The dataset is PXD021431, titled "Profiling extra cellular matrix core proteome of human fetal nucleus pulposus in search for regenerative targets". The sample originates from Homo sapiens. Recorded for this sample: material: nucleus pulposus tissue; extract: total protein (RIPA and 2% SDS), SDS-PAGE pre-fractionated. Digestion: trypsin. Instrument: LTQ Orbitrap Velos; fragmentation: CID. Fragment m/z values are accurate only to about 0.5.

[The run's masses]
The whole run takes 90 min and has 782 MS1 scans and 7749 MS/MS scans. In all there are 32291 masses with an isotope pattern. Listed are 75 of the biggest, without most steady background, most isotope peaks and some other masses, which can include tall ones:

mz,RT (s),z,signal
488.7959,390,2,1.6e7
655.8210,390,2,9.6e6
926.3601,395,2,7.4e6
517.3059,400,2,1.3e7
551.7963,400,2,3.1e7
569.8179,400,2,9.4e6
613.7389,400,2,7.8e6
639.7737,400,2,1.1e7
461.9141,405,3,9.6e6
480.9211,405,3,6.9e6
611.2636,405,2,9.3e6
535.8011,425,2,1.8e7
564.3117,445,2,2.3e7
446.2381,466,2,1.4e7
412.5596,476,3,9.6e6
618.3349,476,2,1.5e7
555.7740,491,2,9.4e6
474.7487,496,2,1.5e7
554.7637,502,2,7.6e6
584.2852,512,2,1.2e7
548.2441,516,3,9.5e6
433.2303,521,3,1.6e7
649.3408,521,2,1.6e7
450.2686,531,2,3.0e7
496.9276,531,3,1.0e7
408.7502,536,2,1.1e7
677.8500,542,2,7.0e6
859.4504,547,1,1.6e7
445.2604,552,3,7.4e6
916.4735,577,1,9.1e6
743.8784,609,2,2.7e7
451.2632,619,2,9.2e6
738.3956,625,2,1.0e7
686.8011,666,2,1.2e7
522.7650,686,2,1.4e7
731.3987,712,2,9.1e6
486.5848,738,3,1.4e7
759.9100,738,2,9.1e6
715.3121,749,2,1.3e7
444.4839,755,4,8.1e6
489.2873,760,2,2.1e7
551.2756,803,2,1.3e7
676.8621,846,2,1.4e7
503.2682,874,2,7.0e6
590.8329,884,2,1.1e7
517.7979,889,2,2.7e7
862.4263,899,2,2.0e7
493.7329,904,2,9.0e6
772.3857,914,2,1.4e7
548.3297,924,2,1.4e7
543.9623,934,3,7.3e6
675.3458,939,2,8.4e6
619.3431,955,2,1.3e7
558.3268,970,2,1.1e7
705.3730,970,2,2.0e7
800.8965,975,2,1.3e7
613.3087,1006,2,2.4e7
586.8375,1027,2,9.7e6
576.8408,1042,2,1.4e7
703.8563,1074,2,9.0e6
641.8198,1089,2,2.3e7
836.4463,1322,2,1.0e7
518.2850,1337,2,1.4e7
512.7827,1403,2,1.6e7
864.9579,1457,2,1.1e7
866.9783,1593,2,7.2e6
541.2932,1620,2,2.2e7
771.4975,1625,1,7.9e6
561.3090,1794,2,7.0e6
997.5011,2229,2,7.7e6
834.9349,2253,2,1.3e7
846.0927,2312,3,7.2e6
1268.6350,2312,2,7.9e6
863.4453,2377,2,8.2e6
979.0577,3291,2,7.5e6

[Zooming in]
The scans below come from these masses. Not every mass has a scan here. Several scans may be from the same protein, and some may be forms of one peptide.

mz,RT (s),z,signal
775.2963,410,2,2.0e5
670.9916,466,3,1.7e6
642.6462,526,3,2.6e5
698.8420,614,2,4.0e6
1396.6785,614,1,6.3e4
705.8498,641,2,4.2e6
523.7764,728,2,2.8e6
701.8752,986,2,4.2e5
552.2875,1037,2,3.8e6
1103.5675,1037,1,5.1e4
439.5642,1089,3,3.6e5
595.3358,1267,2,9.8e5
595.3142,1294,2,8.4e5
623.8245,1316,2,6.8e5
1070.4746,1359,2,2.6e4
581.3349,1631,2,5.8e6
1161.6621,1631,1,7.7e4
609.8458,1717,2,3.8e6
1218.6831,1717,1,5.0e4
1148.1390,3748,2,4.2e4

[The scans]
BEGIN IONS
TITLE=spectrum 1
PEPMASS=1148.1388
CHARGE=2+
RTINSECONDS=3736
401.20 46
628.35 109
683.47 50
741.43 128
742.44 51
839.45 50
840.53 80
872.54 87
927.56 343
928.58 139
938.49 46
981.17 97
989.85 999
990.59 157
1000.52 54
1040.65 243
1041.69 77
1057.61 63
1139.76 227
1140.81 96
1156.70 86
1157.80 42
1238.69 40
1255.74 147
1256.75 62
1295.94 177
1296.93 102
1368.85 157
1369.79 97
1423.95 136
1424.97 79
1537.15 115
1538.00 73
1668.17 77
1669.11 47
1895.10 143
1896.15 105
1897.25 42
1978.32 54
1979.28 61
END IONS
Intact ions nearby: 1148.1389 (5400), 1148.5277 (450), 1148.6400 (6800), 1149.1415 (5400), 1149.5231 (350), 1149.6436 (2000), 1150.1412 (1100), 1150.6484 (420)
Fragment matches: 401.20 [y3], 628.35 [y5], 741.43 [b6-18 or y6], 840.53 [y7], 872.54 [b7], 927.56 [y8], 928.58 [y8 iso1], 989.85 [y18(2+)], 1000.52 [b8], 1040.65 [y9], 1041.69 [y9 iso1], 1057.61 [b9], 1139.76 [y10], 1140.81 [y10 iso1], 1156.70 [b10], 1157.80 [b10 iso1], 1238.69 [b11-17], 1255.74 [b11], 1256.75 [b11 iso1], 1295.94 [y12], 1296.93 [y12 iso1], 1368.85 [b12], 1369.79 [b12 iso1], 1423.95 [y13], 1424.97 [y13 iso1], 1537.15 [y14], 1668.17 [b15], 1669.11 [b15 iso1], 1895.10 [b17], 1896.15 [b17 iso1], 1978.32 [y18], 1979.28 [y18 iso1]
Leading candidate: (cam)-FLPSEQIQGVVISVINLEPR (70%)

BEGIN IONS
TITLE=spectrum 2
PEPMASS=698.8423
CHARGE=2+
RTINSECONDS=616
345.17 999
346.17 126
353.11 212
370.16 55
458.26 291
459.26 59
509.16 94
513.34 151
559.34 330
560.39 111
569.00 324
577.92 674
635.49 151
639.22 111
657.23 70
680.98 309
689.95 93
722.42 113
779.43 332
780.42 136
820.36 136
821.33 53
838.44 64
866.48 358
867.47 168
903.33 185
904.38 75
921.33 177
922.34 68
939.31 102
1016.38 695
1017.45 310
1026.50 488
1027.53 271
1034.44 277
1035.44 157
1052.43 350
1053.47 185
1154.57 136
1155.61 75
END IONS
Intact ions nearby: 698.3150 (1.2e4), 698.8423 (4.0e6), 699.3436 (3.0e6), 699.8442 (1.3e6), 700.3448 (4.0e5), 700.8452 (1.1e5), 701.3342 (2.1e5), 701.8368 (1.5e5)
Fragment matches: 345.17 [y3], 353.11 [b3-18], 458.26 [y4], 459.26 [y4 iso1], 513.34 [b4-18], 559.34 [y5], 560.39 [y5 iso1], 577.92 [y10(2+)], 657.23 [b6-18], 689.95 [p-18(2+)], 722.42 [y6], 779.43 [y7], 780.42 [y7 iso1], 820.36 [b7-18], 838.44 [b7], 866.48 [y8], 867.47 [y8 iso1], 921.33 [b8-18], 939.31 [b8], 1026.50 [y9], 1027.53 [y9 iso1], 1034.44 [b9-18], 1052.43 [b9], 1053.47 [b9 iso1], 1154.57 [y10], 1155.61 [y10 iso1]
Leading candidate: EIQC(cam)SGYTLPTK (99%)

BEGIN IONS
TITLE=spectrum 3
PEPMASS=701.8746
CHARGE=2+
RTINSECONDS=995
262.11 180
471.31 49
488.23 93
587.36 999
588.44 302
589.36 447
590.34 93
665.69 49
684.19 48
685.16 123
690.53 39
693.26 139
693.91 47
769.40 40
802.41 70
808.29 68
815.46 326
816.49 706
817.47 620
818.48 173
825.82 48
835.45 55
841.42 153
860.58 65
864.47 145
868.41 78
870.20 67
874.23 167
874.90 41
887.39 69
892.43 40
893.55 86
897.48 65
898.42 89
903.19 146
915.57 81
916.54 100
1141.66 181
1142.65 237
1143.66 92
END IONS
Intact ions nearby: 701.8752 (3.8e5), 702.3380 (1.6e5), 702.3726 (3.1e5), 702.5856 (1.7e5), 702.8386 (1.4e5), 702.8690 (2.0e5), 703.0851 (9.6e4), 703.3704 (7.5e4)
Fragment matches: 262.11 [y2], 471.31 [y4-17], 488.23 [y4], 587.36 [y5], 815.46 [y7], 816.49 [b6], 897.48 [b7-18], 915.57 [b7], 1141.66 [b9]
Leading candidate: (cam)-RLFNLDVPESR (30%)

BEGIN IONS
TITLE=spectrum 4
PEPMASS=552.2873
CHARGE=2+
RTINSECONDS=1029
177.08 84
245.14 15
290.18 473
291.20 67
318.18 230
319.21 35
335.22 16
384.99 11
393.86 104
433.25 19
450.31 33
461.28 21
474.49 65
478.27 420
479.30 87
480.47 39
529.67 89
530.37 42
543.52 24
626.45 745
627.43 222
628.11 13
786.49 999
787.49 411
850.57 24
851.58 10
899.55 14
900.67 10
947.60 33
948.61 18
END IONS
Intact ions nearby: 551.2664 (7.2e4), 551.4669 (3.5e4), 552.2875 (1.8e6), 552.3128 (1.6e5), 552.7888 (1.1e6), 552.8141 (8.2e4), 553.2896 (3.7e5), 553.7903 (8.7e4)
Fragment matches: 177.08 [a1], 290.18 [a2], 318.18 [b2], 393.86 [y7(2+)], 461.28 [b3-17], 478.27 [b3], 479.30 [b3 iso1], 543.52 [p-18(2+)], 626.45 [y6], 627.43 [y6 iso1], 786.49 [y7], 787.49 [y7 iso1]
Leading candidate: (cam)-FLC(cam)PPGSLR (85%)

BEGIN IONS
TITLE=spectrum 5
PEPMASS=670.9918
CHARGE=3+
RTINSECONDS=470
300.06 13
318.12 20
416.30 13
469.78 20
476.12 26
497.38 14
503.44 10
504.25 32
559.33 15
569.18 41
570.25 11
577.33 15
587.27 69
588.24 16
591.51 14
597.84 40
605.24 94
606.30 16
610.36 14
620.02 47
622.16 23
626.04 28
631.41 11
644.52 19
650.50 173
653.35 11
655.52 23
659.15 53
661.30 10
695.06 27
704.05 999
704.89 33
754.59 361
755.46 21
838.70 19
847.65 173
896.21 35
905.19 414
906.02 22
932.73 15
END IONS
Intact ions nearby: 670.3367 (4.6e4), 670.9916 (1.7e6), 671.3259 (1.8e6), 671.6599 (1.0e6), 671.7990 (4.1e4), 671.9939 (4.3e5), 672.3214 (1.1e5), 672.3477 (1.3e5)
Fragment matches: 318.12 [b3], 469.78 [y14(3+)], 504.25 [b4], 587.27 [b5-18], 588.24 [b5-18 iso1], 605.24 [b5], 606.30 [b5 iso1], 620.02 [y12(2+)], 655.52 [y13(2+)], 704.05 [y14(2+)], 754.59 [y15(2+)], 847.65 [y16(2+)], 905.19 [y17(2+)]
Leading candidate: TTDWTPAGSTGQVVH(cam)GSPR (70%)

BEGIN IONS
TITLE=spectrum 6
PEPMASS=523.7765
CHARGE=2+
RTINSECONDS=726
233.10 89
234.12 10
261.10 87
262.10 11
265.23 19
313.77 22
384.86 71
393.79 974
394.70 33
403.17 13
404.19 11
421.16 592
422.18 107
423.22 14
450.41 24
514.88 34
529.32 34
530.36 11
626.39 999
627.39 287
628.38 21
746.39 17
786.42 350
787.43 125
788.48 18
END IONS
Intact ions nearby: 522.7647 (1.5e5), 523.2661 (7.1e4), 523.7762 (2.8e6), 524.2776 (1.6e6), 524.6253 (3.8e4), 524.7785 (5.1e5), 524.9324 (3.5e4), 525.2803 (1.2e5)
Relative to scan 4, this peptide measures about 57.02 Da lighter. Recurring here: that scan's y6, y7 and y7(2+). Shifted by that mass: scan 4's b2 to 261.10, b3 to 421.16.
Fragment matches: 233.10 [a2], 261.10 [b2], 313.77 [y6(2+)], 384.86 [y7-18(2+)], 393.79 [y7(2+)], 403.17 [b3-18], 421.16 [b3], 422.18 [b3 iso1], 450.41 [y8(2+)], 514.88 [p-18(2+)], 529.32 [y5], 530.36 [y5 iso1], 626.39 [y6], 627.39 [y6 iso1], 786.42 [y7], 787.43 [y7 iso1]
Leading candidate: FLC(cam)PPGSLR (99%)

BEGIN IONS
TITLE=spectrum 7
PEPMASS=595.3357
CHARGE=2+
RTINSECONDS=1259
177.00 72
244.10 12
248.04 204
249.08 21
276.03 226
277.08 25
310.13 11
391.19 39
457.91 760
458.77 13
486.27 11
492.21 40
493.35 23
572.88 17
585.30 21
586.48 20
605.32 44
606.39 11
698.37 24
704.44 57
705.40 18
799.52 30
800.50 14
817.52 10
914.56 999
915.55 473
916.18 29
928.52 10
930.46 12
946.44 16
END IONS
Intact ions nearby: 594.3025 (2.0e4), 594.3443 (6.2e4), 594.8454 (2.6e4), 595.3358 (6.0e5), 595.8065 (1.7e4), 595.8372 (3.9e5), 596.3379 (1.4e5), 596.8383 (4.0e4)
Fragment matches: 177.00 [a1], 244.10 [y2], 248.04 [a2], 276.03 [b2], 391.19 [y3], 457.91 [y8(2+)], 486.27 [b4], 492.21 [y4], 585.30 [b5], 605.32 [y5], 606.39 [y5 iso1], 698.37 [b6], 704.44 [y6], 705.40 [y6 iso1], 914.56 [y8], 915.55 [y8 iso1], 946.44 [b8]
Leading candidate: (cam)-FAPIVLTM(ox)PK (85%)

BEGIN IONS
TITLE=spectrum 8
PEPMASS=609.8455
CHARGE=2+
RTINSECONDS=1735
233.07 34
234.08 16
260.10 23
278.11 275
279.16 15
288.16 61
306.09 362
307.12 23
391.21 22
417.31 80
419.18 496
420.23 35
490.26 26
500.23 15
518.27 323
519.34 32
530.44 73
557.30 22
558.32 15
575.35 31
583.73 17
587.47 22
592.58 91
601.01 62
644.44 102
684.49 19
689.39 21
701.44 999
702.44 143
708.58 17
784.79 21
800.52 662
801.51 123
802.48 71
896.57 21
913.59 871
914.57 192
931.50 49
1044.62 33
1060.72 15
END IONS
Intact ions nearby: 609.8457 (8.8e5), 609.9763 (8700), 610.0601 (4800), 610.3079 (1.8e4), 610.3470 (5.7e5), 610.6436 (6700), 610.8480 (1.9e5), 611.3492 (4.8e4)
Fragment matches: 278.11 [a2], 306.09 [b2], 391.21 [a3], 417.31 [y3], 419.18 [b3], 420.23 [b3 iso1], 490.26 [a4], 518.27 [b4], 519.34 [b4 iso1], 530.44 [y4], 557.30 [b5-18], 575.35 [b5], 601.01 [p-18(2+)], 644.44 [y5], 689.39 [b6], 701.44 [y6], 702.44 [y6 iso1], 800.52 [y7], 801.51 [y7 iso1], 802.48 [b7], 896.57 [y8-17], 913.59 [y8], 914.57 [y8 iso1], 931.50 [b8], 1044.62 [b9]
Leading candidate: (cam)-TFLVGNLEIR (85%)

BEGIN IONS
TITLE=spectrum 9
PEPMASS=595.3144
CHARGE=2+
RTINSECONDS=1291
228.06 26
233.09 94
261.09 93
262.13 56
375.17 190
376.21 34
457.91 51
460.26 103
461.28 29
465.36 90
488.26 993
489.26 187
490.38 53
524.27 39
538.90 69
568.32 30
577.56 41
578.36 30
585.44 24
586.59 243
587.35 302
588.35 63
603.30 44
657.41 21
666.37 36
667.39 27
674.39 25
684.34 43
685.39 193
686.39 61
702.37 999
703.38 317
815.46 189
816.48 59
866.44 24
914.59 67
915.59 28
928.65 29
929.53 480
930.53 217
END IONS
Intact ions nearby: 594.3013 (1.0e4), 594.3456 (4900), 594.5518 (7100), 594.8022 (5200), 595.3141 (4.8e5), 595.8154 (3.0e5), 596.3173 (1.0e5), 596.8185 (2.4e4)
Fragment matches: 233.09 [a2], 261.09 [b2], 262.13 [y2], 375.17 [b3], 376.21 [b3 iso1], 460.26 [a4], 465.36 [y8(2+)], 488.26 [y4 or b4], 538.90 [y9(2+)], 586.59 [p-18(2+)], 587.35 [y5], 588.35 [y5 iso1], 603.30 [b5], 674.39 [a6], 685.39 [b6-17], 686.39 [b6-17 iso1], 702.37 [y6], 703.38 [y6 iso1], 815.46 [y7], 816.48 [y7 iso1], 929.53 [y8], 930.53 [y8 iso1]
Leading candidate: LFNLDVPESR (99%)

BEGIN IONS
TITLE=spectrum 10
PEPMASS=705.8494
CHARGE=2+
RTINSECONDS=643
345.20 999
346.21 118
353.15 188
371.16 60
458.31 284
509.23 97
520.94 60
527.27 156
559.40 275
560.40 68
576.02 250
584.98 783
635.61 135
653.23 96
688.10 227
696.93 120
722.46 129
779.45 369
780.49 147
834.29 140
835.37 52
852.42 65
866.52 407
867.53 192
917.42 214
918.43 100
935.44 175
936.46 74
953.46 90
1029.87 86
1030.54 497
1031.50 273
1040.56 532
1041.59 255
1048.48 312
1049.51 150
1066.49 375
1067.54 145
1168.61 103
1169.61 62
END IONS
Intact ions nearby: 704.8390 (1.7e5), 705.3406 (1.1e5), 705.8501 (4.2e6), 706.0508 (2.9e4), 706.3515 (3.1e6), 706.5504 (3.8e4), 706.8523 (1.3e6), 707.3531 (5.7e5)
Compared with scan 2, the neutral mass is about 14.01 Da heavier. Shared peaks include that scan's y3, y4, y5, y6, y7 and y8. Moved by the same mass: that scan's b7 to 852.42, b8 to 953.46, b9 to 1066.49, y9 to 1040.56, y10 to 1168.61.
Fragment matches: 345.20 [y3], 353.15 [b3-18], 371.16 [b3], 458.31 [y4], 520.94 [y9(2+)], 527.27 [b4-18], 559.40 [y5], 560.40 [y5 iso1], 584.98 [y10(2+)], 696.93 [p-18(2+)], 722.46 [y6], 779.45 [y7], 780.49 [y7 iso1], 834.29 [b7-18], 852.42 [b7], 866.52 [y8], 867.53 [y8 iso1], 935.44 [b8-18], 953.46 [b8], 1040.56 [y9], 1041.59 [y9 iso1], 1048.48 [b9-18], 1066.49 [b9], 1067.54 [b9 iso1], 1168.61 [y10], 1169.61 [y10 iso1]
Leading candidate: EIQC(pam)SGYTLPTK (90%)

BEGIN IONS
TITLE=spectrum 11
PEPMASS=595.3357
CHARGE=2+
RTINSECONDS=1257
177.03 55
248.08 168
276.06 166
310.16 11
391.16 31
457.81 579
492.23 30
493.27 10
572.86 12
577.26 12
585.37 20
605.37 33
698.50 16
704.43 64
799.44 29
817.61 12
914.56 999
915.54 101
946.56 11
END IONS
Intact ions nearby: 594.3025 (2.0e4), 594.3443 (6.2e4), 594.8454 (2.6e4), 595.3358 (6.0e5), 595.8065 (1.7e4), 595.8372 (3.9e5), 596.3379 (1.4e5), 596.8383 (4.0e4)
The same precursor as scan 7 and at about the same time. The peaks in common include scan 7's b6, b8, y3, y4, y5, y6, y8 and y8(2+).
Fragment matches: 177.03 [a1], 248.08 [a2], 276.06 [b2], 391.16 [y3], 457.81 [y8(2+)], 492.23 [y4], 493.27 [y4 iso1], 585.37 [b5], 605.37 [y5], 698.50 [b6], 704.43 [y6], 914.56 [y8], 915.54 [y8 iso1], 946.56 [b8]
Leading candidate: (cam)-FAPIVLTM(ox)PK (70%)

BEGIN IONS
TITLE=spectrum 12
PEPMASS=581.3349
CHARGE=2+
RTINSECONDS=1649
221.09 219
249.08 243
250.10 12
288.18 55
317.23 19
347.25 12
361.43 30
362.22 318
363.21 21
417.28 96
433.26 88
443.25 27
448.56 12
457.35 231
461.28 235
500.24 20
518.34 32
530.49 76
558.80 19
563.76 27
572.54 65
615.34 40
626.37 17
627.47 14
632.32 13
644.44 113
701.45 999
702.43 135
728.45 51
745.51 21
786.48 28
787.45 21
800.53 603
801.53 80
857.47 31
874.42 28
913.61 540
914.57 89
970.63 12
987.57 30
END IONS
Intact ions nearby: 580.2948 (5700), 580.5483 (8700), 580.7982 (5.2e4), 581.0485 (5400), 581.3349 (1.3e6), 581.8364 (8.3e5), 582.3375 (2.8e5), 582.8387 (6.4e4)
Against scan 8, the neutral mass is about 57.02 Da lighter. The peaks in common include that scan's y3, y4, y5, y6, y7 and y8. Shifted by that mass: scan 8's b2 to 249.08, b3 to 362.22, b4 to 461.28, b5 to 518.34, b6 to 632.32.
Fragment matches: 221.09 [a2], 249.08 [b2], 288.18 [y2], 362.22 [b3], 363.21 [b3 iso1], 417.28 [y3], 433.26 [a4], 443.25 [b4-18], 457.35 [y8(2+)], 461.28 [b4], 500.24 [b5-18], 518.34 [b5], 530.49 [y4], 572.54 [p-18(2+)], 615.34 [b6-17], 626.37 [y5-18], 632.32 [b6], 644.44 [y5], 701.45 [y6], 702.43 [y6 iso1], 728.45 [b7-17], 745.51 [b7], 800.53 [y7], 801.53 [y7 iso1], 857.47 [b8-17], 874.42 [b8], 913.61 [y8], 914.57 [y8 iso1], 987.57 [b9]
Leading candidate: TFLVGNLEIR (99%)

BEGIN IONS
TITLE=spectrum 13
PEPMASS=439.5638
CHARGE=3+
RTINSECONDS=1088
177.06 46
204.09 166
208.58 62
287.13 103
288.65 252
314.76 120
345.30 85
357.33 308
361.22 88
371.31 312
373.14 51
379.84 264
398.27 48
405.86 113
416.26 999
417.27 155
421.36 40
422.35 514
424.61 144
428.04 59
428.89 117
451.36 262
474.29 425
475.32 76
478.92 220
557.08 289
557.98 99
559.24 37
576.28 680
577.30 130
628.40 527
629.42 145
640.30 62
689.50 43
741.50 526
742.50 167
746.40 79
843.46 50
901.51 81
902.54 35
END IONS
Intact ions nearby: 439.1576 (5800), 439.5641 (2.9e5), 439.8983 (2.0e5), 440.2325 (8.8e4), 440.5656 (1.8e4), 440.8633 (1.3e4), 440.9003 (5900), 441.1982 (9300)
Fragment matches: 177.06 [a1], 204.09 [y2], 208.58 [y4(2+)], 288.65 [y5(2+)], 314.76 [b5(2+)], 345.30 [y6(2+)], 361.22 [b2], 371.31 [b6(2+)], 398.27 [y4-18], 416.26 [y4], 417.27 [y4 iso1], 422.35 [y8(2+)], 451.36 [b7(2+)], 474.29 [b3], 475.32 [b3 iso1], 478.92 [y9(2+)], 557.08 [y10(2+) or b9(2+)], 559.24 [y5-17], 576.28 [y5], 577.30 [y5 iso1], 628.40 [b5], 629.42 [b5 iso1], 689.50 [y6], 741.50 [b6], 742.50 [b6 iso1], 746.40 [y7], 843.46 [y8], 901.51 [b7], 902.54 [b7 iso1]
Leading candidate: (cam)-FRIPGLC(cam)PDGK (65%)

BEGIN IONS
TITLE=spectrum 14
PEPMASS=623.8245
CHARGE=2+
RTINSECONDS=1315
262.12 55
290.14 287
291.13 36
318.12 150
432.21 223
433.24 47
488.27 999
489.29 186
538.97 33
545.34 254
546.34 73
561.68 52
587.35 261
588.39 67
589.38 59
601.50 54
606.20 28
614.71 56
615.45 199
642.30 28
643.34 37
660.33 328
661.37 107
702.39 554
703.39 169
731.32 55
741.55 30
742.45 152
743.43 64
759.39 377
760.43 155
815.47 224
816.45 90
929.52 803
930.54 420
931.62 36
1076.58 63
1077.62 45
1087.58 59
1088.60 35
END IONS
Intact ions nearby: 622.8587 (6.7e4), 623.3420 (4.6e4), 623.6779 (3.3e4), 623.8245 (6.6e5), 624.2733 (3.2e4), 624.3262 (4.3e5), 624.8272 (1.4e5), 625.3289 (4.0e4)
Against scan 9, this peptide measures about 57.02 Da heavier. Shared peaks include scan 9's y2, y5, y6, y7, y8 and y9(2+). Moved by the same mass: scan 9's b2 to 318.12, b3 to 432.21, b5 to 660.33.
Fragment matches: 262.12 [y2], 290.14 [a2], 318.12 [b2], 432.21 [b3], 433.24 [b3 iso1], 488.27 [y4], 489.29 [y4 iso1], 538.97 [y9(2+)], 545.34 [b4], 546.34 [b4 iso1], 587.35 [y5], 588.39 [y5 iso1], 642.30 [b5-18], 643.34 [b5-17], 660.33 [b5], 661.37 [b5 iso1], 702.39 [y6], 703.39 [y6 iso1], 741.55 [b6-18], 742.45 [b6-17], 743.43 [b6-17 iso1], 759.39 [b6], 760.43 [b6 iso1], 815.47 [y7], 816.45 [y7 iso1], 929.52 [y8], 930.54 [y8 iso1], 1076.58 [y9], 1077.62 [y9 iso1]
Leading candidate: (cam)-LFNLDVPESR (85%)

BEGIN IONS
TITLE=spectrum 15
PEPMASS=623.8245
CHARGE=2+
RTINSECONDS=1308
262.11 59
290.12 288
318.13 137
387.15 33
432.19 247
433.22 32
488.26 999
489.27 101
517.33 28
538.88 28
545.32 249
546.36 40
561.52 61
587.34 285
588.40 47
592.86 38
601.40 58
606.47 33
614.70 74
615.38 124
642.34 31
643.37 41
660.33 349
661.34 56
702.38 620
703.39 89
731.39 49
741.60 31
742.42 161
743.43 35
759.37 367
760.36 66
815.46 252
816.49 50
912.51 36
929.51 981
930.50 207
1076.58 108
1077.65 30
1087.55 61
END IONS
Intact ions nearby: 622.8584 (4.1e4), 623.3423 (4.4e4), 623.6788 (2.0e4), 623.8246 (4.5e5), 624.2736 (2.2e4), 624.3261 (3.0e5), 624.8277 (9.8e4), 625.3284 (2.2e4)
The same precursor as scan 14 and at about the same time. The peaks in common include that scan's y2, y4, y5, y6, y7, y8, y9 and y9(2+).
Fragment matches: 262.11 [y2], 290.12 [a2], 318.13 [b2], 432.19 [b3], 433.22 [b3 iso1], 488.26 [y4], 489.27 [y4 iso1], 517.33 [a4], 538.88 [y9(2+)], 545.32 [b4], 546.36 [b4 iso1], 587.34 [y5], 588.40 [y5 iso1], 642.34 [b5-18], 643.37 [b5-17], 660.33 [b5], 661.34 [b5 iso1], 702.38 [y6], 703.39 [y6 iso1], 731.39 [a6], 742.42 [b6-17], 743.43 [b6-17 iso1], 759.37 [b6], 760.36 [b6 iso1], 815.46 [y7], 816.49 [y7 iso1], 912.51 [y8-17], 929.51 [y8], 930.50 [y8 iso1], 1076.58 [y9], 1077.65 [y9 iso1]
Leading candidate: (cam)-LFNLDVPESR (85%)

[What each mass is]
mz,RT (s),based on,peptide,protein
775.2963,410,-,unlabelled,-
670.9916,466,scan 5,TTDWTPAGSTGQVVH(cam)GSPR (uncertain),"CILP, if the peptide is right"
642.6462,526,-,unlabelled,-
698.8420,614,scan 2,EIQC(cam)SGYTLPTK,CILP
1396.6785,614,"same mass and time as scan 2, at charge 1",EIQC(cam)SGYTLPTK,CILP
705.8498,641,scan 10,EIQC(pam)SGYTLPTK,CILP
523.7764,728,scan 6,FLC(cam)PPGSLR,CILP
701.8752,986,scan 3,(cam)-RLFNLDVPESR (only a guess),"CILP, if the peptide is right"
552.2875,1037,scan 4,(cam)-FLC(cam)PPGSLR,CILP
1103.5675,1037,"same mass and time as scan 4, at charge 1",(cam)-FLC(cam)PPGSLR,CILP
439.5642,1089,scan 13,(cam)-FRIPGLC(cam)PDGK (uncertain),"CILP, if the peptide is right"
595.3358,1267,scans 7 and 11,(cam)-FAPIVLTM(ox)PK,CILP
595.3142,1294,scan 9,LFNLDVPESR,CILP
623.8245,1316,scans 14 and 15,(cam)-LFNLDVPESR,CILP
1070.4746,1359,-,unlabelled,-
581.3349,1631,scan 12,TFLVGNLEIR,CILP
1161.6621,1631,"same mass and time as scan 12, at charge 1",TFLVGNLEIR,CILP
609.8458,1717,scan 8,(cam)-TFLVGNLEIR,CILP
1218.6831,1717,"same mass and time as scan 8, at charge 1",(cam)-TFLVGNLEIR,CILP
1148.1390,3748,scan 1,(cam)-FLPSEQIQGVVISVINLEPR (uncertain),"CILP, if the peptide is right"

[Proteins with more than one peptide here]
- Scans 2, 4, 6, 7, 8, 9, 10, 12, 14 and 15: 5 peptides of Cartilage intermediate layer protein 1 (CILP, O75339). These scans cover residues 137-145, 282-291, 464-475, 728-737 and 741-750 of its 1184 residues. Scans 1, 3, 5, 11 and 13 may belong here too.